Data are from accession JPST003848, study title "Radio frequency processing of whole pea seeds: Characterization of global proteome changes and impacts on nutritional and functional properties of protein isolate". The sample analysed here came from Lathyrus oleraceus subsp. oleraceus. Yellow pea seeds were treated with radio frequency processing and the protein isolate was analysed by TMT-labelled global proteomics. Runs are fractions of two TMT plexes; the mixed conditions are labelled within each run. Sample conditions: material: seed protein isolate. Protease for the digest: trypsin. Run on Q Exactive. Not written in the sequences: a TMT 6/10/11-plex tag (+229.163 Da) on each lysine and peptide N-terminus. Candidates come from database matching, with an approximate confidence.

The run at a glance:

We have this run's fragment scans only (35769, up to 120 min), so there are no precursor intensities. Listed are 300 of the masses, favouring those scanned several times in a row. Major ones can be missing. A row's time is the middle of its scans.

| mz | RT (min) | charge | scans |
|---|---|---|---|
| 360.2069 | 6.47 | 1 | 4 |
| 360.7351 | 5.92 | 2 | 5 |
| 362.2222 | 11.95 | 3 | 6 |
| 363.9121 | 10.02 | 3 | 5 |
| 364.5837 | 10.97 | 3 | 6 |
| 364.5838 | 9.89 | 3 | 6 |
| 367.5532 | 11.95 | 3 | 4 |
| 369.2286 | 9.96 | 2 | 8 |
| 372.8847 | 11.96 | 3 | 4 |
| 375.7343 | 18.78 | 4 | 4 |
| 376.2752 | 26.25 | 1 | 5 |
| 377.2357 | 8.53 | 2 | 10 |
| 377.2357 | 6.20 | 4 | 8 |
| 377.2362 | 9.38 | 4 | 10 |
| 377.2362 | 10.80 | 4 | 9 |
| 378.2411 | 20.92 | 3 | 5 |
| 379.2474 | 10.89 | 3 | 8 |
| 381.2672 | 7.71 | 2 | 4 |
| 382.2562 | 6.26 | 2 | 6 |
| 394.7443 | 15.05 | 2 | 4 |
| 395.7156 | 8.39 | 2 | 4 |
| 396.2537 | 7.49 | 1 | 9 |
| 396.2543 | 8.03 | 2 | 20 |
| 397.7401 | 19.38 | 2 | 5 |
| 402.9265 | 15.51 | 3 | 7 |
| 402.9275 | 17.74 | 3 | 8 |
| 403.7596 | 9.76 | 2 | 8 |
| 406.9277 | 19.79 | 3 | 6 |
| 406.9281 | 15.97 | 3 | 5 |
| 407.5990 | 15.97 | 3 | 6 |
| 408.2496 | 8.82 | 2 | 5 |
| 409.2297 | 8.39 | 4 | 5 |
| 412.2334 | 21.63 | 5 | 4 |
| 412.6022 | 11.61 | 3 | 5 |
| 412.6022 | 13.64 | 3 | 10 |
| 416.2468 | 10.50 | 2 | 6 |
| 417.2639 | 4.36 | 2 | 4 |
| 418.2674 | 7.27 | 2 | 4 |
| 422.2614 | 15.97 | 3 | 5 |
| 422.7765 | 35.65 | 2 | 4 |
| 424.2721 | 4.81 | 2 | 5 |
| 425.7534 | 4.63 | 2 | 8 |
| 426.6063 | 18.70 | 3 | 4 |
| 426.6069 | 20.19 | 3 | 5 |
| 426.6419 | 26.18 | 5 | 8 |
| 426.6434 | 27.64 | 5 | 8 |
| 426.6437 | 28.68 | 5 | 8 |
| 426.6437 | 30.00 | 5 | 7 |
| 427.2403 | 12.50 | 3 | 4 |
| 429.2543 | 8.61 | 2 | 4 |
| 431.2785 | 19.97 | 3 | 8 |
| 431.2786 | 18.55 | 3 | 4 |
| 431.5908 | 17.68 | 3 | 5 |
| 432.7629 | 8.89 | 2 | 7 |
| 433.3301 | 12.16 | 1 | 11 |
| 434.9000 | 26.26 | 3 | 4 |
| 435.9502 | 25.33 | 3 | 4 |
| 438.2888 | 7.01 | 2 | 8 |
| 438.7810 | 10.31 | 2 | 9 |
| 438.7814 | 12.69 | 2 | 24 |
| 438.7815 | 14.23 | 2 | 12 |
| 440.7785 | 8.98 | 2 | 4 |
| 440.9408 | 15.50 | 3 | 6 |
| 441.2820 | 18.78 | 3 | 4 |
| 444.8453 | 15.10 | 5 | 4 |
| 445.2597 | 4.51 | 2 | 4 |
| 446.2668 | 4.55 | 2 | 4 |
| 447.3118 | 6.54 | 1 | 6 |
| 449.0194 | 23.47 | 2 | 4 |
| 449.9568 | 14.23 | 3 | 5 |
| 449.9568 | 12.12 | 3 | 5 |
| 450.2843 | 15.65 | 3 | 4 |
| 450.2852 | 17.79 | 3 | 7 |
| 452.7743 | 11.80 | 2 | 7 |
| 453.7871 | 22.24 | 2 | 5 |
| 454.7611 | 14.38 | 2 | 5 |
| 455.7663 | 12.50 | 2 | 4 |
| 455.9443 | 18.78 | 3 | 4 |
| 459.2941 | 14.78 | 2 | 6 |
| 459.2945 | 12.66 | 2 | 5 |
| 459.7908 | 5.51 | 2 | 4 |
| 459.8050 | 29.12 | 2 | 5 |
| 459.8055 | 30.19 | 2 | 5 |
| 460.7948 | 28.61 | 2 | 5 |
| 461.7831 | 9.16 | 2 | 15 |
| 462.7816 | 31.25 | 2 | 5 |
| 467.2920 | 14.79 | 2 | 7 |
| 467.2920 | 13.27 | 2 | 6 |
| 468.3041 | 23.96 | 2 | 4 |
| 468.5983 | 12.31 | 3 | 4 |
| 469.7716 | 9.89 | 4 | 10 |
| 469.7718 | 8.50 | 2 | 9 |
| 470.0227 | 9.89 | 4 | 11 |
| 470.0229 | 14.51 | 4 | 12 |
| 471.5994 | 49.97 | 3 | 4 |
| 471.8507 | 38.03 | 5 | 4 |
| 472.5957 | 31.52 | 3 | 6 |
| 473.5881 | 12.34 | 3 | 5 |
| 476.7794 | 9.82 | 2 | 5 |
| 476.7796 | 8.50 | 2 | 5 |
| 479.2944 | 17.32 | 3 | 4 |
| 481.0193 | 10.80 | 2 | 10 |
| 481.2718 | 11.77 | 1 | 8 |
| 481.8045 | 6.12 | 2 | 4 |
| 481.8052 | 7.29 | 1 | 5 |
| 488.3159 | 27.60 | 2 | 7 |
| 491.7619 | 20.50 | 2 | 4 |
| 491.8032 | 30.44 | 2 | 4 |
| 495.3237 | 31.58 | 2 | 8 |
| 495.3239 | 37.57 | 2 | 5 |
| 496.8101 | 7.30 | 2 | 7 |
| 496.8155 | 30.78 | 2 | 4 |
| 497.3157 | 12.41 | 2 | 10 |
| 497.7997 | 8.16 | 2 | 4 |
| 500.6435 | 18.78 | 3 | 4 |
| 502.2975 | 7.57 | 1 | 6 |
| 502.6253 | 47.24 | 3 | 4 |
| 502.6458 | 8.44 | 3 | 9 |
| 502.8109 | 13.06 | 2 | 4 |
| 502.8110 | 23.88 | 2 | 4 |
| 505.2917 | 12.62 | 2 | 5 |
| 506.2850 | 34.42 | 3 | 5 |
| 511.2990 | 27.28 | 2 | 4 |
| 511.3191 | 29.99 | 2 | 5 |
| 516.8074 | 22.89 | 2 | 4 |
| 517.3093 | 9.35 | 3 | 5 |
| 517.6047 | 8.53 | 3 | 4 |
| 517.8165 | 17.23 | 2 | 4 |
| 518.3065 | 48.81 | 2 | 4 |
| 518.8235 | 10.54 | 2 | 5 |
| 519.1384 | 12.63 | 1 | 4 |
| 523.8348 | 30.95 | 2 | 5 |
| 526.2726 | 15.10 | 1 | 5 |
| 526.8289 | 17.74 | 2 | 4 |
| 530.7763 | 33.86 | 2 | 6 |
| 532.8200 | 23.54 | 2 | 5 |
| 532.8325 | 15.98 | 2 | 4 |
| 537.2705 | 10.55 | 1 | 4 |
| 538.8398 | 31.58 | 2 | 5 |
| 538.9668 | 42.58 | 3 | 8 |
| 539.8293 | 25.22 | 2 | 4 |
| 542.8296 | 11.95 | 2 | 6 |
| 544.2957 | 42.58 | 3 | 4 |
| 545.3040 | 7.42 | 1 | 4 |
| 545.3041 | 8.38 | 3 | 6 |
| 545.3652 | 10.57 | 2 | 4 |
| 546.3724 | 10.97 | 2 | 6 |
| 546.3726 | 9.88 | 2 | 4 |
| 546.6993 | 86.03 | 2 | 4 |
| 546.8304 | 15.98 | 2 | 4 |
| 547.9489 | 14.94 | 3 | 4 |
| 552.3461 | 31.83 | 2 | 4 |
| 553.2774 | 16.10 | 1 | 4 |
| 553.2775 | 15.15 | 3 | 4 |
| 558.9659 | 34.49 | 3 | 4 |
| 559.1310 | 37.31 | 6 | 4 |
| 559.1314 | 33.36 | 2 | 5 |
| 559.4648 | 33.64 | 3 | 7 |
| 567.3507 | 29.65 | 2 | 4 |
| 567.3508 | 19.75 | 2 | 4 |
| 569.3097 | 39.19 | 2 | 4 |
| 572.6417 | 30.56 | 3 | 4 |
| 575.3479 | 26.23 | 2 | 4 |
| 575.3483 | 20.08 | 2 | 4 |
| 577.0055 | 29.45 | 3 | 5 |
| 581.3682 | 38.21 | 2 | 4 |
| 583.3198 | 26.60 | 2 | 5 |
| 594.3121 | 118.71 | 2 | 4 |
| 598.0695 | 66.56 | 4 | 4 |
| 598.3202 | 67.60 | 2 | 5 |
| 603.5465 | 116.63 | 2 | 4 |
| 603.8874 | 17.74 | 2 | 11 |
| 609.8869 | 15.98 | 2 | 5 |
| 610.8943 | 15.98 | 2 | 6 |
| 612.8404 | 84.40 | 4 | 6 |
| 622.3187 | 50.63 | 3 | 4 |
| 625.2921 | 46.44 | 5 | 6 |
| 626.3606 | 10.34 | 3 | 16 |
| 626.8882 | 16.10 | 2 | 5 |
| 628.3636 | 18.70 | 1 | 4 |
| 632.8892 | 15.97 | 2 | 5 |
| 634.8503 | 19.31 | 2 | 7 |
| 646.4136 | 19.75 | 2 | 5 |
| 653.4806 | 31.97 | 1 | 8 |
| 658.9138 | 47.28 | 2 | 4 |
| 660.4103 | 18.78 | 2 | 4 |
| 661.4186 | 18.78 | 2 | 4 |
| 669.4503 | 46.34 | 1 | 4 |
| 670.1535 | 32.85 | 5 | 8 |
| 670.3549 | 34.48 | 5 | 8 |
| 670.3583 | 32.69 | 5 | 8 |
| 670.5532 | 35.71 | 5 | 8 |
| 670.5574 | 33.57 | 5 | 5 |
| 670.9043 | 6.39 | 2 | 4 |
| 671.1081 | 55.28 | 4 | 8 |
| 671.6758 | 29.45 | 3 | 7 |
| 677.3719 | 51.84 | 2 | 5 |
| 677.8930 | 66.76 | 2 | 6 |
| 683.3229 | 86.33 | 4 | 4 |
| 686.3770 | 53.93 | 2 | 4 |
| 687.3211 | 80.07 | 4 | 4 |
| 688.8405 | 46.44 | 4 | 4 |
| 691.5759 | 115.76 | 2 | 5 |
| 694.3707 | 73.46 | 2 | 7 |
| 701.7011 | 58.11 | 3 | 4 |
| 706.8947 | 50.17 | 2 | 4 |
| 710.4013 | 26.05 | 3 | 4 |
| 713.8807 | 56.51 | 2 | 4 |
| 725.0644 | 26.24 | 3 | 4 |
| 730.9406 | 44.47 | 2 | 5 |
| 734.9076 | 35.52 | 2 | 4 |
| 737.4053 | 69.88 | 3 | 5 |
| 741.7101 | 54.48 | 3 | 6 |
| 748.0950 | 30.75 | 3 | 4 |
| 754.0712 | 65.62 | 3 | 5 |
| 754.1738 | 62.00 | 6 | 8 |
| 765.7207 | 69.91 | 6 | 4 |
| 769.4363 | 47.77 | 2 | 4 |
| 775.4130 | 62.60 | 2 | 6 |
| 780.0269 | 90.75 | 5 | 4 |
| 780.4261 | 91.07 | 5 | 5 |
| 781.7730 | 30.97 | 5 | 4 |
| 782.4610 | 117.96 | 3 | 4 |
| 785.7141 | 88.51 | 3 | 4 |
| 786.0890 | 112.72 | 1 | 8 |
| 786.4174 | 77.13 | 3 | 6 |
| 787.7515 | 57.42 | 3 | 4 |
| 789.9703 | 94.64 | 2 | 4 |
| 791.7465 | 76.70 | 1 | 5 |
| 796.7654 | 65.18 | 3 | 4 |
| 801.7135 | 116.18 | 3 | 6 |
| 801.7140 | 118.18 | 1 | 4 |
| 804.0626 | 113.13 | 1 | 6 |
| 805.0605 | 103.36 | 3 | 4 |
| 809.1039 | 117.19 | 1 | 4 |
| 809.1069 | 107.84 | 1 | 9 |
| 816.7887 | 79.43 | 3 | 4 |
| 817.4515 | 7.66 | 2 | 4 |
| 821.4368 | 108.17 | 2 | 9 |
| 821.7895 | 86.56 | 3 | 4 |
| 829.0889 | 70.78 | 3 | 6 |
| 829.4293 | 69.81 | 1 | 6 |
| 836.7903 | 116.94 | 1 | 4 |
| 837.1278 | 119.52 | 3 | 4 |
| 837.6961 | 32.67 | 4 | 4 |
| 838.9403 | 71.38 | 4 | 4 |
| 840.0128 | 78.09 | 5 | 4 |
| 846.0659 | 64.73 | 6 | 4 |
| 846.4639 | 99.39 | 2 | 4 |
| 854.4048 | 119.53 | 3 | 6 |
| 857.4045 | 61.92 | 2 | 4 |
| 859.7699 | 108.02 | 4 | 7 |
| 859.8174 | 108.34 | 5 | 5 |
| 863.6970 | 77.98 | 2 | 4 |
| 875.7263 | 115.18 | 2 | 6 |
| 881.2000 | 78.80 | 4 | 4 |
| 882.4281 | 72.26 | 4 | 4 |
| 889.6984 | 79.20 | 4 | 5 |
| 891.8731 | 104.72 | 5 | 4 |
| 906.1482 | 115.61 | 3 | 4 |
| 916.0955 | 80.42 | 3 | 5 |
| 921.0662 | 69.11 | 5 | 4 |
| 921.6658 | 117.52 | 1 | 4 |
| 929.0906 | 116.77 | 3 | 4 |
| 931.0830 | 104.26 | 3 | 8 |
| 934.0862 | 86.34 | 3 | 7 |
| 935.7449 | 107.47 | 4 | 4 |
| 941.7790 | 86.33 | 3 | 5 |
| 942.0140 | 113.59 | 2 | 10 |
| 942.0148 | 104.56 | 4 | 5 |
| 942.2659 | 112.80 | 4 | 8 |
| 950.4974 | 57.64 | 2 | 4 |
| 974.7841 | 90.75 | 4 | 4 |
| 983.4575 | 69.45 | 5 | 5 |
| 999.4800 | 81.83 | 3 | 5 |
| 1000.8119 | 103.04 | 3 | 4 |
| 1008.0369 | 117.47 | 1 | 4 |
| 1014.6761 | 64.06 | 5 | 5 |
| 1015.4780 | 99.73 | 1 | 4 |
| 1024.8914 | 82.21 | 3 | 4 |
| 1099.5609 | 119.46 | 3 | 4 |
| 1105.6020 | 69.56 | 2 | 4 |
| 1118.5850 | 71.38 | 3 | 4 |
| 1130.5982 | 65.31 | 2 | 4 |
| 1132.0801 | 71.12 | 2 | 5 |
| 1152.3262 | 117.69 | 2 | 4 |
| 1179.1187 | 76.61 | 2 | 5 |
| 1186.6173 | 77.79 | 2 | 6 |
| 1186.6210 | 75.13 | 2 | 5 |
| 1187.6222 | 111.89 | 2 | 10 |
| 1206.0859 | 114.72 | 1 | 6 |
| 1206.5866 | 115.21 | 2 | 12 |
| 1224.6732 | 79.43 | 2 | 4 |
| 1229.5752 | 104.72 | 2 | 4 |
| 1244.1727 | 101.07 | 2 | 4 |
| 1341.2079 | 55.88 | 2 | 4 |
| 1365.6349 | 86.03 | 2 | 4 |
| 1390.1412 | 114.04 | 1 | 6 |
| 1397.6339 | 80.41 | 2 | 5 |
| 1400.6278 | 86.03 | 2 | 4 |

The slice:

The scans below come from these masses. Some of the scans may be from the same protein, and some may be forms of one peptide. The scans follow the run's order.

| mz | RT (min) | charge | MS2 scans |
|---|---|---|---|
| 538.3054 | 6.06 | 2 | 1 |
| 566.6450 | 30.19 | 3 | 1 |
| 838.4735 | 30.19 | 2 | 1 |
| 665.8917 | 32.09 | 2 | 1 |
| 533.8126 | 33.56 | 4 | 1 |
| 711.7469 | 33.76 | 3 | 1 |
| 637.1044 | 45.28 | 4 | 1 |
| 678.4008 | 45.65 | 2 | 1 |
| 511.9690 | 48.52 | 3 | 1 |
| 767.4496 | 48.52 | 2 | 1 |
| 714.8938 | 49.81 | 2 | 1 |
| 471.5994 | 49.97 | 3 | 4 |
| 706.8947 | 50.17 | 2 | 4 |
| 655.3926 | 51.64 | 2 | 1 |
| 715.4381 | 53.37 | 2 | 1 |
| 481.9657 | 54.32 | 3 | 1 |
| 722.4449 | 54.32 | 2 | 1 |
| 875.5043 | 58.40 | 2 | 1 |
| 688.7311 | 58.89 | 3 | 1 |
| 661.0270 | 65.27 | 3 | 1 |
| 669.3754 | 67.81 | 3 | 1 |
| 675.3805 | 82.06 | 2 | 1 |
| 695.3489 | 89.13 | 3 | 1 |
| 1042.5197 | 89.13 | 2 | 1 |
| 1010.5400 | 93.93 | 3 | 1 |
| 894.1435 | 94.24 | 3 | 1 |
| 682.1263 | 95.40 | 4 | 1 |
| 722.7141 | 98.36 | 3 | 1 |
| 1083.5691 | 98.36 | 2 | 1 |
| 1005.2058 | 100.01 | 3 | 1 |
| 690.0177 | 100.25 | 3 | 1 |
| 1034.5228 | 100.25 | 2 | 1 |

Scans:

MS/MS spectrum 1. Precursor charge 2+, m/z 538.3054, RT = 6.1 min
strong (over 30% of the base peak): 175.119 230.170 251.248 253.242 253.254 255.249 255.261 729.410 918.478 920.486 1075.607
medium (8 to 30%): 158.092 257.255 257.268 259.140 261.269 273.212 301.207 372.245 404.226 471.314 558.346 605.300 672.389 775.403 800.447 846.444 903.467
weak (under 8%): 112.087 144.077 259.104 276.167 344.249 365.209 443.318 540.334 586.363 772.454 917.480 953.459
Best hit: AAVSNGATR
Confidence in the match: near certain
Next best: none
Source protein: Fe2OG dioxygenase domain-containing protein (KIW84_072556, A0A9D4VLA9)
Annotated peaks:
ion	m/z
imm R-NH3	112.087
y1-NH3	158.092
y1	175.119
cleaved tag	230.170
int(SNG)	259.104
y2-NH3	259.140
a1	273.212
y2	276.167
b1	301.207
a2	344.249
b2	372.245
y4	404.226
a3	443.318
b3	471.314
b4-H2O	540.334
b4	558.346
y6	605.300
b5	672.389
b6	729.410
a7	772.454
y8	775.403
b7	800.447
prec	1075.607

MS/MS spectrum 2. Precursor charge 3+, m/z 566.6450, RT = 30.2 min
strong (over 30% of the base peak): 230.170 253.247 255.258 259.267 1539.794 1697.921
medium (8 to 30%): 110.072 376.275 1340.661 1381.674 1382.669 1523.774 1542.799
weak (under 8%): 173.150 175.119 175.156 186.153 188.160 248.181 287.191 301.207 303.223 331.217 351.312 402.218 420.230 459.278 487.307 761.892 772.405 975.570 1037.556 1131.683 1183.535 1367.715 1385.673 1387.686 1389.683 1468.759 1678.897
Best hit: no peptide assigned

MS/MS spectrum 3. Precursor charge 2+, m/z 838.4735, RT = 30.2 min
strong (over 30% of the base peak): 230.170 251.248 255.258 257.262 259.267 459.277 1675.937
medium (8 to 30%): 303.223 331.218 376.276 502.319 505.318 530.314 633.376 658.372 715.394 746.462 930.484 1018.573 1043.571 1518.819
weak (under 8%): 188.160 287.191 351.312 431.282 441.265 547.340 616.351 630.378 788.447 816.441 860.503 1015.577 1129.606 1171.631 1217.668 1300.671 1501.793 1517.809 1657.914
Best hit: TQAQGTNLQEK
Confidence in the match: near certain
Next best: none
Source protein: Seed biotin-containing protein SBP65 (SBP65, Q41060)
Annotated peaks:
ion	m/z
cleaved tag	230.170
a1	303.223
b1	331.218
y1	376.276
a2	431.282
b2-H2O	441.265
b2	459.277
a3	502.319
y2	505.318
b3	530.314
y3-NH3	616.351
a4	630.378
y3	633.376
b4	658.372
b5	715.394
y4	746.462
a6	788.447
b6	816.441
y5	860.503
b7	930.484
a8	1015.577
y7	1018.573
b8	1043.571
y8-NH3	1129.606
b9	1171.631
y9	1217.668
b10	1300.671
prec	1675.937

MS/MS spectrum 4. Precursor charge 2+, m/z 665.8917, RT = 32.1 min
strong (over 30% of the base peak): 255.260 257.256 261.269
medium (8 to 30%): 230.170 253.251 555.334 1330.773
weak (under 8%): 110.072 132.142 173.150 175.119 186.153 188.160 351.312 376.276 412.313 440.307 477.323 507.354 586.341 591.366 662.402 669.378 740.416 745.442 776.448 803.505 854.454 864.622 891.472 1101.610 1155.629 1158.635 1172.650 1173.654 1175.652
Best hit: PIDNANTK
Confidence in the match: very likely
Next best: none
Source protein: Seed biotin-containing protein SBP65 (SBP65, Q41060)
Annotated peaks:
ion	m/z
cleaved tag	230.170
y1	376.276
a2	412.313
b2	440.307
y2	477.323
b3	555.334
y3	591.366
y4	662.402
b4	669.378
b5	740.416
y5	776.448
b6	854.454
y6	891.472
prec	1330.773

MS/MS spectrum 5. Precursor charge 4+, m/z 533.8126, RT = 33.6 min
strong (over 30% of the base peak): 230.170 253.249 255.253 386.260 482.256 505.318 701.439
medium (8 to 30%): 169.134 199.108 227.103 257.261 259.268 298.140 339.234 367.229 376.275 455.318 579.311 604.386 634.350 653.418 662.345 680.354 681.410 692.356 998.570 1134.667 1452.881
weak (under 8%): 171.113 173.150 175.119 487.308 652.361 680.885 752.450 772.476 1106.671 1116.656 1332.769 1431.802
Best hit: HDPTPKPEAPVEK
Confidence in the match: near certain
Next best: none
Source protein: 60S ribosomal protein L6 (KIW84_052090, A0A9D4WR70)
Annotated peaks:
ion	m/z
int(PT-CO)	171.113
int(PT)	199.108
int(PE)	227.103
cleaved tag	230.170
int(PEA)	298.140
a1	339.234
b1	367.229
y1	376.275
int(PK)	455.318
b2	482.256
y2-H2O	487.308
y2	505.318
b3	579.311
y3	604.386
a4	652.361
int(PTPK)	653.418
b4-H2O	662.345
b4	680.354
b8 2+	680.885
int(PKPE)	681.410
y4	701.439
int(PKPEA)	752.450
y5	772.476
y7	998.570
a6	1106.671
b6-H2O	1116.656
b6	1134.667
b9	1431.802
y9	1452.881

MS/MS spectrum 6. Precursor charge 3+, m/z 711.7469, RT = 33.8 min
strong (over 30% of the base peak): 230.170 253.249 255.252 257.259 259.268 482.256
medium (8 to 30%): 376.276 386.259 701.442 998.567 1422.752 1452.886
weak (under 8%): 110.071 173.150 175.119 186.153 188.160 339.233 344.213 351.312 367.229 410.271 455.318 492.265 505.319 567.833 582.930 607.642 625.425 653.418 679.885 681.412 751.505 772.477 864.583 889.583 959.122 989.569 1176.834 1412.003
Best hit: HDPTPKPEAPVEK isolated at M+1
Confidence in the match: near certain
Next best: none
Source protein: 60S ribosomal protein L6 (KIW84_052090, A0A9D4WR70)
Annotated peaks:
ion	m/z
imm H	110.071
cleaved tag	230.170
a1	339.233
b1	367.229
y1	376.276
b2	482.256
y2	505.319
b6 2+	567.833
int(PTPK)	653.418
int(PKPE)	681.412
y4	701.442
y5	772.477
y7	998.567
y9	1452.886

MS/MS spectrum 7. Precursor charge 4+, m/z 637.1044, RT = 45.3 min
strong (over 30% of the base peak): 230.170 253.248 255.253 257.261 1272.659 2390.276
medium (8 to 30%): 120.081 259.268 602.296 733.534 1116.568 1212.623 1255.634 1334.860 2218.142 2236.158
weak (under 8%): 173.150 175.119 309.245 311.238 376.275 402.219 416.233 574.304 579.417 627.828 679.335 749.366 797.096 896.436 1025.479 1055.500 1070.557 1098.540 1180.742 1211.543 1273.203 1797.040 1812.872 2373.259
Best hit: GEGEFFEADKEDKK
Confidence in the match: very likely
Next best: none
Source protein: 60S ribosomal protein L6 (KIW84_052090, A0A9D4WR70)
Annotated peaks:
ion	m/z
imm F	120.081
cleaved tag	230.170
y1	376.275
b2	416.233
a4	574.304
b4	602.296
y2	733.534
b5	749.366
b6	896.436
b7	1025.479
b9	1211.543
prec 2+	1273.203
y5	1334.860
y9	1797.040
b12	1812.872

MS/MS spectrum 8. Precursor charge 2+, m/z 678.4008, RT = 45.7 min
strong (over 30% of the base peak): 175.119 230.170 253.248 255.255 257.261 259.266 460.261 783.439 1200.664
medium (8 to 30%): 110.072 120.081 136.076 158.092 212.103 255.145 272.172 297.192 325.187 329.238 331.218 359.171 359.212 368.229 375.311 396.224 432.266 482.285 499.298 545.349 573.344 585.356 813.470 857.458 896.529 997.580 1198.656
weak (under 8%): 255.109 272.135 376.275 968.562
Best hit: ETLPGGLAVNR
Confidence in the match: very likely
Next best: none
Source protein: Cytidyltransferase-like domain-containing protein (KIW84_024595, A0A9D4YHA1)
Annotated peaks:
ion	m/z
y1-NH3	158.092
y1	175.119
int(PGG)	212.103
cleaved tag	230.170
y2-NH3	272.135
int(LPGG)	325.187
a1	331.218
b1	359.212
int(PGGLA)	396.224
a2	432.266
b2	460.261
y10 2+	499.298
a3	545.349
b3	573.344
y9	896.529
b8	968.562
y10	997.580

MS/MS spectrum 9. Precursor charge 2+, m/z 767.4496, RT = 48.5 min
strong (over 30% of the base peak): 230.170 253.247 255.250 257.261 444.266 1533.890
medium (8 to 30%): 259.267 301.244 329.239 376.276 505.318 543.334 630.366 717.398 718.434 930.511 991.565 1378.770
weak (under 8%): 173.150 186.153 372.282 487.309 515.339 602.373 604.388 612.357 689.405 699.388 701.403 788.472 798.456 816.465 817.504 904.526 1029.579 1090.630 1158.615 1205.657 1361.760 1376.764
Best hit: VDVSSVNVEK
Confidence in the match: near certain
Next best: none
Source protein: 60S ribosomal protein L6 (KIW84_052090, A0A9D4WR70)
Annotated peaks:
ion	m/z
cleaved tag	230.170
a1	301.244
b1	329.239
y1	376.276
b2	444.266
y2-H2O	487.309
y2	505.318
a3	515.339
b3	543.334
a4	602.373
y3	604.388
b4-H2O	612.357
b4	630.366
a5	689.405
b5-H2O	699.388
y4-NH3	701.403
b5	717.398
y4	718.434
a6	788.472
b6-H2O	798.456
b6	816.465
y5	817.504
y6	904.526
b7	930.511
y7	991.565
b8	1029.579
y8	1090.630
b9	1158.615
y9	1205.657
prec	1533.890

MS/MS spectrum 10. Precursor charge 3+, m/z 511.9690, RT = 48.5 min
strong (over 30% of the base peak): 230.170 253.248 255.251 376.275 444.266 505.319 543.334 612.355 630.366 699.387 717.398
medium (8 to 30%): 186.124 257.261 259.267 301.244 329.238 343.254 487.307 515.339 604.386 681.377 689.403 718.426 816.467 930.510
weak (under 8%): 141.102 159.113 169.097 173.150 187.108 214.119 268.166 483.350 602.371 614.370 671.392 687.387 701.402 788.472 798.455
Same neutral mass as scan 9, in a different charge state and at about the same time. Recurring here: that scan's b4, b5, b6, b7, y1, y2, y3 and y4.
Best hit: VDVSSVNVEK
Confidence in the match: near certain
Next best: none
Source protein: 60S ribosomal protein L6 (KIW84_052090, A0A9D4WR70)
Annotated peaks:
ion	m/z
int(VS-CO)	159.113
int(VS-H2O)	169.097
int(VN-CO)	186.124
int(VS)	187.108
int(VN)	214.119
cleaved tag	230.170
a1	301.244
b1	329.238
y1	376.275
b2	444.266
y2-H2O	487.307
y2	505.319
a3	515.339
b3	543.334
a4	602.371
y3	604.386
b4-H2O	612.355
b4	630.366
a5	689.403
b5-H2O	699.387
y4-NH3	701.402
b5	717.398
y4	718.426
a6	788.472
b6-H2O	798.455
b6	816.467
b7	930.510

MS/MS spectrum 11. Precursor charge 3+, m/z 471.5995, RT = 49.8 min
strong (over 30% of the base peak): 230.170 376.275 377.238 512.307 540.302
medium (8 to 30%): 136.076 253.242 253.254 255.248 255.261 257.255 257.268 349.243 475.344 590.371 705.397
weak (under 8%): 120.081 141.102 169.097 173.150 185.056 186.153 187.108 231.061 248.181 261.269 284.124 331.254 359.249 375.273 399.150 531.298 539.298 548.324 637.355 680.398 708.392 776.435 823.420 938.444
Best hit: FYPADDVK
Confidence in the match: near certain
Next best: none
Source protein: 60S ribosomal protein L6 (KIW84_052090, A0A9D4WR70)
Annotated peaks:
ion	m/z
imm F	120.081
imm Y	136.076
int(PA-CO)	141.102
int(PA)	169.097
cleaved tag	230.170
int(DD)	231.061
int(PAD)	284.124
a1	349.243
y1-NH3	359.249
y1	376.275
b1	377.238
int(PADD)	399.150
y2	475.344
a2	512.307
b2	540.302
y3	590.371
b3	637.355
a4	680.398
y4	705.397
b4	708.392
y5	776.435
b5	823.420
b6	938.444

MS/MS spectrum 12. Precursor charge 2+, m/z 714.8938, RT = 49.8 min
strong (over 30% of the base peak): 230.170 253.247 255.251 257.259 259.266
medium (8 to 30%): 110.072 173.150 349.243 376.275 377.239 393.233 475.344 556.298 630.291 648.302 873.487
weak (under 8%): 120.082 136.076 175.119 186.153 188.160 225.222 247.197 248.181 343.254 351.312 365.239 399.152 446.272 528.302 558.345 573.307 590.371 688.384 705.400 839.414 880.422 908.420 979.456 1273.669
Best hit: no reliable match

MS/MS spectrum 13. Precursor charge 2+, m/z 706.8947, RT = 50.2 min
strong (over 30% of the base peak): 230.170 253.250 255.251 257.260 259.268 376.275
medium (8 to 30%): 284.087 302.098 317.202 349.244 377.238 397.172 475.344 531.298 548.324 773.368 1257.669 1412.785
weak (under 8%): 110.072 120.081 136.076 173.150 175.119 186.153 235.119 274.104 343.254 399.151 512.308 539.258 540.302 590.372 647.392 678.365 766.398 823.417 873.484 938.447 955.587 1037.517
The same neutral mass as scan 11, at another charge and at about the same time. Shared peaks include that scan's b1, b2, b5, b6, y1, y2 and y3.
Best hit: FYPADDVK
Confidence in the match: near certain
Next best: none
Source protein: 60S ribosomal protein L6 (KIW84_052090, A0A9D4WR70)
Annotated peaks:
ion	m/z
imm F	120.081
imm Y	136.076
cleaved tag	230.170
a1	349.244
y1	376.275
b1	377.238
y2	475.344
a2	512.308
b2	540.302
y3	590.372
b5	823.417
y6	873.484
b6	938.447
b7	1037.517
prec	1412.785

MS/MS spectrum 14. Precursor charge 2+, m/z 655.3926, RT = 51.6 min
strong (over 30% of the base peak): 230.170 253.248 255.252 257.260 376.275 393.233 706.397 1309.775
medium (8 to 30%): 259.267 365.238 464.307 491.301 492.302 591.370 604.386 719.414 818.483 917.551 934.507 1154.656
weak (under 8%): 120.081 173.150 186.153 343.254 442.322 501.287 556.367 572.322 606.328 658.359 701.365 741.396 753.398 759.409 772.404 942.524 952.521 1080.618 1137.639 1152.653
Best hit: YVVDIDK
Confidence in the match: near certain
Next best: none
Source protein: 26S proteasome regulatory subunit 8 A (KIW84_072483, A0A9D4ZXA7)
Annotated peaks:
ion	m/z
cleaved tag	230.170
a1	365.238
y1	376.275
b1	393.233
a2	464.307
y2	491.301
b2	492.302
b3	591.370
y3	604.386
b4	706.397
y4	719.414
y5	818.483
y6	917.551
b6	934.507
prec	1309.775

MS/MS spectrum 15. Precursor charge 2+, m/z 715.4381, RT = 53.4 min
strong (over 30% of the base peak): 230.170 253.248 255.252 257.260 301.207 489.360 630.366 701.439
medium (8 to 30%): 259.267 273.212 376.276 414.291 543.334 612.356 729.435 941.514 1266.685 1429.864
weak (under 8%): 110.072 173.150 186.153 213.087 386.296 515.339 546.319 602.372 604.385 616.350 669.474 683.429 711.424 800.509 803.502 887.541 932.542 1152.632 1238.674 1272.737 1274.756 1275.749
Best hit: AIESVPDLK
Confidence in the match: near certain
Next best: none
Source protein: a variant or close relative of 60S ribosomal protein L6 (KIW84_052090, A0A9D4WR70)
Annotated peaks:
ion	m/z
int(PD)	213.087
cleaved tag	230.170
a1	273.212
b1	301.207
y1	376.276
a2	386.296
b2	414.291
y2	489.360
a3	515.339
b3	543.334
a4	602.372
y3	604.385
b4-H2O	612.356
b4	630.366
y4-H2O	683.429
y4	701.439
b5-H2O	711.424
b5	729.435
y5	800.509
y6	887.541
b7	941.514
prec	1429.864

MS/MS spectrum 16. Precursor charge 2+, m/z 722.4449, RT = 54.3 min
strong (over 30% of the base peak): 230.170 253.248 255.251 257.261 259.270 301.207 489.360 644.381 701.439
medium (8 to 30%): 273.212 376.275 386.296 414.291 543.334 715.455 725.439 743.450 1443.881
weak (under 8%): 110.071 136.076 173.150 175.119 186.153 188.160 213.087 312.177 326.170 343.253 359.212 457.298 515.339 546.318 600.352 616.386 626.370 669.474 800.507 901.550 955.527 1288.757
Best hit: AIETVPDLK
Confidence in the match: near certain
Next best: none
Source protein: 60S ribosomal protein L6 (KIW84_052090, A0A9D4WR70)
Annotated peaks:
ion	m/z
int(PD)	213.087
cleaved tag	230.170
a1	273.212
b1	301.207
int(PDL)	326.170
y1	376.275
a2	386.296
b2	414.291
y2	489.360
a3	515.339
b3	543.334
a4	616.386
b4-H2O	626.370
b4	644.381
y4	701.439
a5	715.455
b5-H2O	725.439
b5	743.450
y5	800.507
y6	901.550
b7	955.527
prec	1443.881

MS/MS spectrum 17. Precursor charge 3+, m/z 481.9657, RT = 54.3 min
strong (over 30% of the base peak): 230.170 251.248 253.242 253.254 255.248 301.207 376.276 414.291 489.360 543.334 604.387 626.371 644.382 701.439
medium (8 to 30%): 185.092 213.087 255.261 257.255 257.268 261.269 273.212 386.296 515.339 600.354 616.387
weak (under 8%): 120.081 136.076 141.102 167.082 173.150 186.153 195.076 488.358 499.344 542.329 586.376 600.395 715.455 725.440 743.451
Same neutral mass as scan 16, at another charge and at about the same time. Shared peaks include that scan's b1, b2, b3, b4, b5, y1, y2 and y4.
Best hit: AIETVPDLK
Confidence in the match: near certain
Next best: none
Source protein: 60S ribosomal protein L6 (KIW84_052090, A0A9D4WR70)
Annotated peaks:
ion	m/z
int(PD-CO)	185.092
int(PD)	213.087
cleaved tag	230.170
a1	273.212
b1	301.207
y1	376.276
a2	386.296
b2	414.291
y2	489.360
a3	515.339
b3	543.334
y3-H2O	586.376
y3	604.387
a4	616.387
b4-H2O	626.371
b4	644.382
y4	701.439
a5	715.455
b5-H2O	725.440
b5	743.451

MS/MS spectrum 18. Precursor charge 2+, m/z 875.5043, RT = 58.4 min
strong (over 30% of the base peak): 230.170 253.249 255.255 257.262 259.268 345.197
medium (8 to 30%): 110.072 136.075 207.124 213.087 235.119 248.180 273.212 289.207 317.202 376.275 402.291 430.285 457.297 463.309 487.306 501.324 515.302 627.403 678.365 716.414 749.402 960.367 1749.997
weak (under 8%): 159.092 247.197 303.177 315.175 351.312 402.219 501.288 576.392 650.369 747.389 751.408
Best hit: SLATNLSEELSK
Confidence in the match: very likely
Next best: none
Source protein: Chalcone-flavonone isomerase family protein (KIW84_052157, A0A9D5AEJ6)
Annotated peaks:
ion	m/z
cleaved tag	230.170
a1	289.207
b1	317.202
y1	376.275
a2	402.291
b2	430.285
y2	463.309
b3	501.324
y3	576.392
b5	716.414
prec	1749.997

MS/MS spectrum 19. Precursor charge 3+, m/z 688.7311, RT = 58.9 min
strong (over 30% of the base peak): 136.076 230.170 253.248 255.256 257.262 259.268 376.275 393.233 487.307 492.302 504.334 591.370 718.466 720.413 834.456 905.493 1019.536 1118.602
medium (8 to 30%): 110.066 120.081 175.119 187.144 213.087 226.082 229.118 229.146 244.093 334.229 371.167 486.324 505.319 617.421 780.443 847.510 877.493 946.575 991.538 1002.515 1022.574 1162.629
Best hit: YVVENANVVETIQK
Confidence in the match: near certain
Next best: none
Source protein: Chalcone-flavonone isomerase family protein (KIW84_052157, A0A9D5AEJ6)
Annotated peaks:
ion	m/z
imm Y	136.076
int(EN-H2O)	226.082
int(VE)	229.118
cleaved tag	230.170
int(EN)	244.093
y1	376.275
b1	393.233
y2-H2O	486.324
y2-NH3	487.307
b2	492.302
y2	504.334
b3	591.370
y3	617.421
y4	718.466
b4	720.413
b5	834.456
y5	847.510
a6	877.493
b6	905.493
y6	946.575
a7	991.538
b7-NH3	1002.515
b7	1019.536
b8	1118.602

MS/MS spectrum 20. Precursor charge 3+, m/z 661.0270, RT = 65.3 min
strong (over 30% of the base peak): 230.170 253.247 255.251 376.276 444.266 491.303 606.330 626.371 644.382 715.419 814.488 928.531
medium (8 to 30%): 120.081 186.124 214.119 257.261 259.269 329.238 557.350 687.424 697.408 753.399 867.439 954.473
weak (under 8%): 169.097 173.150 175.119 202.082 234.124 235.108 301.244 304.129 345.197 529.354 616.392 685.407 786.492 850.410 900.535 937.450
Best hit: VDISAVNVSNFDDK
Confidence in the match: near certain
Next best: none
Source protein: a variant or close relative of 60S ribosomal protein L6 (KIW84_052090, A0A9D4WR70)
Annotated peaks:
ion	m/z
imm F	120.081
int(VN-CO)	186.124
int(SN)	202.082
int(VN)	214.119
cleaved tag	230.170
a1	301.244
b1	329.238
y1	376.276
b2	444.266
y2	491.303
a3	529.354
b3	557.350
y3	606.330
b4-H2O	626.371
b4	644.382
a5	687.424
b5-H2O	697.408
b5	715.419
y4	753.399
a6	786.492
b6	814.488
y5-NH3	850.410
y5	867.439
a7	900.535
b7	928.531
y6-NH3	937.450
y6	954.473

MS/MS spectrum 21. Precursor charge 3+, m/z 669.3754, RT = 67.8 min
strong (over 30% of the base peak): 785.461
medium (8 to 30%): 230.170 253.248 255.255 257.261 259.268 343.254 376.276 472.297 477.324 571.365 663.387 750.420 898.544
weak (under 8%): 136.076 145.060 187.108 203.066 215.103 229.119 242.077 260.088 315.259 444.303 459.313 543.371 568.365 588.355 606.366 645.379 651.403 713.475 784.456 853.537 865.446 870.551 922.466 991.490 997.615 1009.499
Best hit: IEVVDLVSGDSGETK
Confidence in the match: near certain
Next best: none
Source protein: Cytidyltransferase-like domain-containing protein (KIW84_024595, A0A9D4YHA1)
Annotated peaks:
ion	m/z
int(SG)	145.060
int(VS)	187.108
int(DS)	203.066
int(VD)	215.103
int(EV)	229.119
cleaved tag	230.170
int(SGD-H2O)	242.077
int(SGD)	260.088
a1	315.259
b1	343.254
y1	376.276
a2	444.303
y2-H2O	459.313
b2	472.297
y2	477.324
a3	543.371
b3	571.365
y3-H2O	588.355
y3	606.366
y4-H2O	645.379
y4	663.387
y5	750.420
b5	785.461
y6	865.446
a6	870.551
b6	898.544
y7	922.466
y8-H2O	991.490
b7	997.615
y8	1009.499

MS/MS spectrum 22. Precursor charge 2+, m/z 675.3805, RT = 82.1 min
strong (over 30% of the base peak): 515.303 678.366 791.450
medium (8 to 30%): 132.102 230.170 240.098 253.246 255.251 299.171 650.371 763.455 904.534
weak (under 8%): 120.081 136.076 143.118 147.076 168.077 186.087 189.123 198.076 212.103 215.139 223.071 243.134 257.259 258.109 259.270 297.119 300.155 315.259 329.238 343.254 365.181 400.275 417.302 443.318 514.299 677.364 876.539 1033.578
Best hit: LGDYLIEQGL
Confidence in the match: near certain
Next best: none
Source protein: Profilin (KIW84_070526, A0A9D4VGF9)
Annotated peaks:
ion	m/z
y1	132.102
imm Y	136.076
int(QG)	186.087
y2	189.123
int(IE-CO)	215.139
cleaved tag	230.170
int(EQ-H2O)	240.098
int(IE)	243.134
int(EQ)	258.109
y3-H2O	299.171
y3-NH3	300.155
a1	315.259
b1	343.254
b2	400.275
b3	515.303
a4	650.371
b4	678.366
a5	763.455
b5	791.450
a6	876.539
b6	904.534
b7	1033.578

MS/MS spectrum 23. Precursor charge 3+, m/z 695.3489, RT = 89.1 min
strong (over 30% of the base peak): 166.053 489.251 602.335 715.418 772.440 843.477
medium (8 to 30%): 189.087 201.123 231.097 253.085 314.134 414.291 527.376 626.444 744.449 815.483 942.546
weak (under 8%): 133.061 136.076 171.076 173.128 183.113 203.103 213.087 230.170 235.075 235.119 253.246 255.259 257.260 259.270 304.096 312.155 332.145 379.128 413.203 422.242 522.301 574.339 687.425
Best hit: GSDILGAVTETVSDIGSSM[+15.9949]
Confidence in the match: very likely
Next best: none
Source protein: Seed biotin-containing protein SBP65 (SBP65, Q41060)
Annotated peaks:
ion	m/z
y1	166.053
int(VT-CO)	173.128
int(VT-H2O)	183.113
y2-CH4SO	189.087
int(VT)	201.123
int(TE-CO)	203.103
int(TE-H2O)	213.087
cleaved tag	230.170
int(TE)	231.097
y2-H2O	235.075
y2	253.085
int(TET-H2O)	314.134
int(TET)	332.145
y4-H2O	379.128
b3	489.251
a4	574.339
b4	602.335
a5	687.425
b5	715.418
a6	744.449
b6	772.440
a7	815.483
b7	843.477
b8	942.546

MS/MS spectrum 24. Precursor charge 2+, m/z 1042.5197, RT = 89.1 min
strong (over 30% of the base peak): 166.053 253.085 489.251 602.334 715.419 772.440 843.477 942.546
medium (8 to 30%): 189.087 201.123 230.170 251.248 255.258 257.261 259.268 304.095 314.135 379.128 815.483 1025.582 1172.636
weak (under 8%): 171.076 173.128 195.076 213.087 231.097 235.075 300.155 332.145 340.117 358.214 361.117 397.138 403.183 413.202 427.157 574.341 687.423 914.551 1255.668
The same neutral mass as scan 23, in a different charge state and at about the same time. Shared peaks include that scan's b3, b4, b5, b6, b7, b8, y1 and y2.
Best hit: GSDILGAVTETVSDIGSSM[+15.9949]
Confidence in the match: near certain
Next best: none
Source protein: Seed biotin-containing protein SBP65 (SBP65, Q41060)
Annotated peaks:
ion	m/z
y1	166.053
int(VT-CO)	173.128
y2-CH4SO	189.087
int(VT)	201.123
int(TE-H2O)	213.087
cleaved tag	230.170
int(TE)	231.097
y2-H2O	235.075
y2	253.085
int(TET-H2O)	314.135
int(TET)	332.145
y3	340.117
y4-H2O	379.128
y4	397.138
int(TVSD)	403.183
b3	489.251
a4	574.341
b4	602.334
a5	687.423
b5	715.419
b6	772.440
a7	815.483
b7	843.477
a8	914.551
b8	942.546
b9-H2O	1025.582
b10	1172.636
b11-H2O	1255.668

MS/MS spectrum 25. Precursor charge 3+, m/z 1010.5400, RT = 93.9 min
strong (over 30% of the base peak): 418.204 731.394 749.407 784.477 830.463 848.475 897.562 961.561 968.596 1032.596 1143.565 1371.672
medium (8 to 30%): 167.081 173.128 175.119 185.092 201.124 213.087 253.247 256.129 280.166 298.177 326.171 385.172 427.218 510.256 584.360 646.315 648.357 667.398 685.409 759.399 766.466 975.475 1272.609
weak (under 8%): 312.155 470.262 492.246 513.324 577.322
Best hit: M[+15.9949]SLATVIAPSLETVVEPASELLDNER
Confidence in the match: near certain
Next best: none
Source protein: Fe2OG dioxygenase domain-containing protein (KIW84_072556, A0A9D4VLA9)
Annotated peaks:
ion	m/z
int(PS-H2O)	167.081
int(SL-CO)	173.128
y1	175.119
int(PS)	185.092
int(SL)	201.124
int(APS)	256.129
int(PSL-H2O)	280.166
int(PSL)	298.177
int(VEP)	326.171
int(EPAS)	385.172
y3	418.204
int(PSLE)	427.218
b3-CH4SO	513.324
b3	577.322
b4-CH4SO	584.360
y5	646.315
b4	648.357
b5-CH4SO	685.409
b5-H2O	731.394
b5	749.407
y6	759.399
b6-CH4SO	784.477
b6-H2O	830.463
b6	848.475
b7-CH4SO	897.562
b7	961.561
b8-CH4SO	968.596
y8	975.475
b8	1032.596
y10	1143.565
y11	1272.609
y12	1371.672

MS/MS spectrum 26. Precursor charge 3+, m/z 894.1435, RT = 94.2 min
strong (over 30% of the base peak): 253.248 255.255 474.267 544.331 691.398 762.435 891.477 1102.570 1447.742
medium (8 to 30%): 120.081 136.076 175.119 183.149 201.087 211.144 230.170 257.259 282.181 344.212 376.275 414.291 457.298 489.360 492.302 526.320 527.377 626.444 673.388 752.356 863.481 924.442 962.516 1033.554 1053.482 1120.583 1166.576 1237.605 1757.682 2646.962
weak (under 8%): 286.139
Best hit: NLSFAEAASLPLAIETAYDGLER
Confidence in the match: near certain
Next best: none
Source protein: a variant or close relative of Enoyl reductase (ER) domain-containing protein (KIW84_034988, A0A9D4XZV7)
Annotated peaks:
ion	m/z
imm F	120.081
imm Y	136.076
y1	175.119
int(LP-CO)	183.149
int(AE)	201.087
int(LP)	211.144
cleaved tag	230.170
int(PLA)	282.181
int(DGL)	286.139
b1	344.212
b2	457.298
y4	474.267
b3-H2O	526.320
b3	544.331
b4-H2O	673.388
b4	691.398
y6	752.356
b5	762.435
a6	863.481
b6	891.477
y8	924.442
b7	962.516
b8	1033.554
y9	1053.482
b9-H2O	1102.570
b9	1120.583
y10	1166.576
y11	1237.605
y13	1447.742

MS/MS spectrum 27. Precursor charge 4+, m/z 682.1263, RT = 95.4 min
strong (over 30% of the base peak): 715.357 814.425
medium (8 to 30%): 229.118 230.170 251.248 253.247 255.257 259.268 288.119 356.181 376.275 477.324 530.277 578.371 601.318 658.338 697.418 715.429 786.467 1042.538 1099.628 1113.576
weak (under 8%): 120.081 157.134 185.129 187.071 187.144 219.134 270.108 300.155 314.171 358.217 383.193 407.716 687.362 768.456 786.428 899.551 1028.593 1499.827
Best hit: GQDAGGVLDAIGETIAEIAHTTK
Confidence in the match: near certain
Next best: none
Source protein: Seed biotin-containing protein SBP65 (SBP65, Q41060)
Annotated peaks:
ion	m/z
int(AI-CO)	157.134
int(AI)	185.129
int(DA)	187.071
int(LD)	229.118
cleaved tag	230.170
int(GET-H2O)	270.108
int(GET)	288.119
int(LDA)	300.155
int(IAE)	314.171
y4 2+	358.217
y1	376.275
y2	477.324
b3	530.277
y3	578.371
b4	601.318
b5	658.338
a6	687.362
y4-H2O	697.418
b6	715.357
y4	715.429
y5-H2O	768.456
a7	786.428
y5	786.467
b7	814.425
y6	899.551
y7	1028.593
b9	1042.538
y8	1099.628
b10	1113.576
y12	1499.827

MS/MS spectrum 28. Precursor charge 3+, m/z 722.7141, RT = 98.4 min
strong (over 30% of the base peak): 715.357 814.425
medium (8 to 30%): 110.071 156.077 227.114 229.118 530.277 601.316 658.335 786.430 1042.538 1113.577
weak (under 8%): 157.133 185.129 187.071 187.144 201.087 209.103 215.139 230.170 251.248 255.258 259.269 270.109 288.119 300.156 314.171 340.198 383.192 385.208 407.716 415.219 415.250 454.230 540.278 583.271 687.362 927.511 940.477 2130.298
Compared with scan 27, this peptide measures about 559.36 Da lighter. The peaks in common include that scan's b3, b4, b5, b6, b7, b9 and b10. Shifted by that mass: scan 27's y4 to 156.077 (y1 here), y5 to 227.114 (y2 here), y6 to 340.198 (y3 here), y8 to 540.278 (y5 here), y12 to 940.477 (y9 here).
Best hit: GQDAGGVLDAIGETIAEIAH
Confidence in the match: near certain
Next best: none
Source protein: Seed biotin-containing protein SBP65 (SBP65, Q41060)
Annotated peaks:
ion	m/z
imm H	110.071
y1	156.077
int(AI-CO)	157.133
int(AI)	185.129
int(DA)	187.071
int(TI-CO)	187.144
int(AE)	201.087
y2-H2O	209.103
int(TI)	215.139
y2	227.114
int(LD)	229.118
cleaved tag	230.170
int(GET-H2O)	270.109
int(GET)	288.119
int(LDA)	300.156
int(IAE)	314.171
y3	340.198
int(GVLD)	385.208
int(ETIA)	415.219
b2	415.250
b3	530.277
y5	540.278
b4	601.316
b5	658.335
a6	687.362
b6	715.357
a7	786.430
b7	814.425
b8	927.511
y9	940.477
b9	1042.538
b10	1113.577

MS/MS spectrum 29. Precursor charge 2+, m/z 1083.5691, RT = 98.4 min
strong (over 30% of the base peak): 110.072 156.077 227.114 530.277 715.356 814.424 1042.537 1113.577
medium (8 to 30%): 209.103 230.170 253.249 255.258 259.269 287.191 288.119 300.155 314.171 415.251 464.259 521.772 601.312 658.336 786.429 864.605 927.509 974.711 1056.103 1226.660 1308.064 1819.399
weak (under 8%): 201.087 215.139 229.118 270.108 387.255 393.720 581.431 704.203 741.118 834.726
The same neutral mass as scan 28, in a different charge state and at about the same time. Recurring here: scan 28's b5, b6, b7, b8, b9, b10, y1 and y2.
Best hit: GQDAGGVLDAIGETIAEIAH
Confidence in the match: near certain
Next best: none
Source protein: Seed biotin-containing protein SBP65 (SBP65, Q41060)
Annotated peaks:
ion	m/z
imm H	110.072
y1	156.077
int(AE)	201.087
y2-H2O	209.103
int(TI)	215.139
y2	227.114
int(LD)	229.118
cleaved tag	230.170
int(GET-H2O)	270.108
b1	287.191
int(GET)	288.119
int(LDA)	300.155
int(IAE)	314.171
a2	387.255
b2	415.251
b3	530.277
b4	601.312
b5	658.336
b6	715.356
a7	786.429
b7	814.424
b8	927.509
b9	1042.537
b10	1113.577
b11	1226.660

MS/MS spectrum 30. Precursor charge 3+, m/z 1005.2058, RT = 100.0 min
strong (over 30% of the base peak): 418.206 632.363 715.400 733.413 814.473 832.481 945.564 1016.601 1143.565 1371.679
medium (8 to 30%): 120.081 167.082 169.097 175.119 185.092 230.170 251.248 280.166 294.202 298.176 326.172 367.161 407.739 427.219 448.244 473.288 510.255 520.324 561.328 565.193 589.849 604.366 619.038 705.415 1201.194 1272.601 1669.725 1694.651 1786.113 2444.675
Against scan 25, the neutral mass is about 16.00 Da lighter. Recurring here: that scan's y1, y3, y10, y11 and y12. Moved by the same mass: scan 25's b3 to 561.328, b4 to 632.363, b5 to 733.413, b6 to 832.481, b7 to 945.564.
Best hit: MSLATVIAPSLETVVEPASELLDNER
Confidence in the match: very likely
Next best: none
Source protein: Fe2OG dioxygenase domain-containing protein (KIW84_072556, A0A9D4VLA9)
Annotated peaks:
ion	m/z
int(PS-H2O)	167.082
int(AP)	169.097
y1	175.119
int(PS)	185.092
cleaved tag	230.170
int(PSL-H2O)	280.166
int(PSL)	298.176
int(VEP)	326.172
y3	418.206
int(PSLE)	427.219
b2	448.244
b3	561.328
a4	604.366
b4	632.363
a5	705.415
b5-H2O	715.400
b5	733.413
b6-H2O	814.473
b6	832.481
b7	945.564
b8	1016.601
y10	1143.565
y11	1272.601
y12	1371.679

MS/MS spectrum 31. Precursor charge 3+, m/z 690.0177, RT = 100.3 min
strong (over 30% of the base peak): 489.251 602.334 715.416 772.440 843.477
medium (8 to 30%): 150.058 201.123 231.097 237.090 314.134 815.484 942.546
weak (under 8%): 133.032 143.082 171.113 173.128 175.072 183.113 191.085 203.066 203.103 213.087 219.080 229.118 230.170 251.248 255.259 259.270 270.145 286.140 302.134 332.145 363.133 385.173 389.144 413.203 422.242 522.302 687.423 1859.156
Compared with scan 24, this peptide measures about 15.99 Da lighter. The peaks in common include that scan's b3, b4, b5, b6, b7 and b8. Moved by the same mass: scan 24's y1 to 150.058, y2 to 237.090.
Best hit: GSDILGAVTETVSDIGSSM
Confidence in the match: very likely
Next best: none
Source protein: Seed biotin-containing protein SBP65 (SBP65, Q41060)
Annotated peaks:
ion	m/z
y1	150.058
int(LG)	171.113
int(VT-CO)	173.128
int(SS)	175.072
int(VT-H2O)	183.113
int(VT)	201.123
int(SD)	203.066
int(TE-CO)	203.103
int(TE-H2O)	213.087
y2-H2O	219.080
int(DI)	229.118
cleaved tag	230.170
int(TE)	231.097
y2	237.090
int(DIG)	286.140
int(VSD)	302.134
int(TET-H2O)	314.134
int(TET)	332.145
y4-H2O	363.133
b3	489.251
b4	602.334
a5	687.423
b5	715.416
b6	772.440
a7	815.484
b7	843.477
b8	942.546

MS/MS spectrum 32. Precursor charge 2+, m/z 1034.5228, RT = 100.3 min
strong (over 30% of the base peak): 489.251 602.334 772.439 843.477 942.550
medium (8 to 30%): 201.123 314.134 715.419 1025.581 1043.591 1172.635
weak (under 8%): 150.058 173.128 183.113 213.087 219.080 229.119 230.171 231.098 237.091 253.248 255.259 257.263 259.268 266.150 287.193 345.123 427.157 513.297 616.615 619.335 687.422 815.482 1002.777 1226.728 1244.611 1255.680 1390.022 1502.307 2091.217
The same neutral mass as scan 31, in a different charge state and at about the same time. The peaks in common include that scan's b3, b4, b5, b6, b7, b8, y1 and y2.
Best hit: GSDILGAVTETVSDIGSSM
Confidence in the match: near certain
Next best: none
Source protein: Seed biotin-containing protein SBP65 (SBP65, Q41060)
Annotated peaks:
ion	m/z
y1	150.058
int(VT-CO)	173.128
int(VT-H2O)	183.113
int(VT)	201.123
int(TE-H2O)	213.087
y2-H2O	219.080
int(DI)	229.119
cleaved tag	230.171
int(TE)	231.098
y2	237.091
b1	287.193
b3	489.251
b4	602.334
a5	687.422
b5	715.419
b6	772.439
a7	815.482
b7	843.477
b8	942.550
b9-H2O	1025.581
b9	1043.591
b10	1172.635
b11-H2O	1255.680

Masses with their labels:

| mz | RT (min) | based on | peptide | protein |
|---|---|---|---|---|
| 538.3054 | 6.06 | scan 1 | AAVSNGATR | Fe2OG dioxygenase domain-containing protein (A0A9D4VLA9) |
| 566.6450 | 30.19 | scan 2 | unlabelled | - |
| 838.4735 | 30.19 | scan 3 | TQAQGTNLQEK | SBP65 |
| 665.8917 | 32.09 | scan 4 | PIDNANTK | SBP65 |
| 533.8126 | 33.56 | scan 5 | HDPTPKPEAPVEK | 60S ribosomal protein L6 (A0A9D4WR70) |
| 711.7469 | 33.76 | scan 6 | HDPTPKPEAPVEK isolated at M+1 | 60S ribosomal protein L6 (A0A9D4WR70) |
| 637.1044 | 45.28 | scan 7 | GEGEFFEADKEDKK | 60S ribosomal protein L6 (A0A9D4WR70) |
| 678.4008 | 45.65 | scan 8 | ETLPGGLAVNR | Cytidyltransferase-like domain-containing protein (A0A9D4YHA1) |
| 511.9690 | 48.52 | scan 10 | VDVSSVNVEK | 60S ribosomal protein L6 (A0A9D4WR70) |
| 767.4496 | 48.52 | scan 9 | VDVSSVNVEK | 60S ribosomal protein L6 (A0A9D4WR70) |
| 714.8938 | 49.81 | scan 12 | unlabelled | - |
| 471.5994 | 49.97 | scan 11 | FYPADDVK | 60S ribosomal protein L6 (A0A9D4WR70) |
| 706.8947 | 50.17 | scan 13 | FYPADDVK | 60S ribosomal protein L6 (A0A9D4WR70) |
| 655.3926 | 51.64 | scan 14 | YVVDIDK | 26S proteasome regulatory subunit 8 A (A0A9D4ZXA7) |
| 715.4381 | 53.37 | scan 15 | AIESVPDLK | a variant or close relative of 60S ribosomal protein L6 (A0A9D4WR70) |
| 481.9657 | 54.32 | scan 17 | AIETVPDLK | 60S ribosomal protein L6 (A0A9D4WR70) |
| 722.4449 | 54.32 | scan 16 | AIETVPDLK | 60S ribosomal protein L6 (A0A9D4WR70) |
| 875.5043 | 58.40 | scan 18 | SLATNLSEELSK | Chalcone-flavonone isomerase family protein (A0A9D5AEJ6) |
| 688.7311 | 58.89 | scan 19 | YVVENANVVETIQK | Chalcone-flavonone isomerase family protein (A0A9D5AEJ6) |
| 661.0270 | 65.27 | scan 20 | VDISAVNVSNFDDK | a variant or close relative of 60S ribosomal protein L6 (A0A9D4WR70) |
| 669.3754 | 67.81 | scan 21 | IEVVDLVSGDSGETK | Cytidyltransferase-like domain-containing protein (A0A9D4YHA1) |
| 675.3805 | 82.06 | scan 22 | LGDYLIEQGL | Profilin (A0A9D4VGF9) |
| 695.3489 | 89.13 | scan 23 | GSDILGAVTETVSDIGSSM[+15.9949] | SBP65 |
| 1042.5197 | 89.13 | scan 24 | GSDILGAVTETVSDIGSSM[+15.9949] | SBP65 |
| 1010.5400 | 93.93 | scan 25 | M[+15.9949]SLATVIAPSLETVVEPASELLDNER | Fe2OG dioxygenase domain-containing protein (A0A9D4VLA9) |
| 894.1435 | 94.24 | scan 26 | NLSFAEAASLPLAIETAYDGLER | a variant or close relative of Enoyl reductase (ER) domain-containing protein (A0A9D4XZV7) |
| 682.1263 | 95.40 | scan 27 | GQDAGGVLDAIGETIAEIAHTTK | SBP65 |
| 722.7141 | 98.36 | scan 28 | GQDAGGVLDAIGETIAEIAH | SBP65 |
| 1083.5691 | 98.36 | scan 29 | GQDAGGVLDAIGETIAEIAH | SBP65 |
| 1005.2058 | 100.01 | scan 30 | MSLATVIAPSLETVVEPASELLDNER | Fe2OG dioxygenase domain-containing protein (A0A9D4VLA9) |
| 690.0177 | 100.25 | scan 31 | GSDILGAVTETVSDIGSSM | SBP65 |
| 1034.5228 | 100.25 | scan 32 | GSDILGAVTETVSDIGSSM | SBP65 |

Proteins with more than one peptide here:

- Scans 1, 25 and 30: 2 peptides of Fe2OG dioxygenase domain-containing protein (KIW84_072556, A0A9D4VLA9). These scans cover residues 299-333 of its 366 residues.
- Scans 3, 4, 23, 24, 27, 28, 29, 31 and 32: 5 peptides of Seed biotin-containing protein SBP65 (SBP65, Q41060). These scans cover residues 432-442, 447-465, 468-475 and 488-510 of its 551 residues.
- Scans 5, 6, 7, 9, 10, 11, 13, 15, 16, 17 and 20: 7 peptides of 60S ribosomal protein L6 (KIW84_052090, A0A9D4WR70) or of its close relatives.
- Scans 8 and 21: 2 peptides of Cytidyltransferase-like domain-containing protein (KIW84_024595, A0A9D4YHA1). These scans cover residues 118-128 and 140-154 of its 178 residues.
- Scans 18 and 19: 2 peptides of Chalcone-flavonone isomerase family protein (KIW84_052157, A0A9D5AEJ6). These scans cover residues 184-197 and 213-224 of its 224 residues.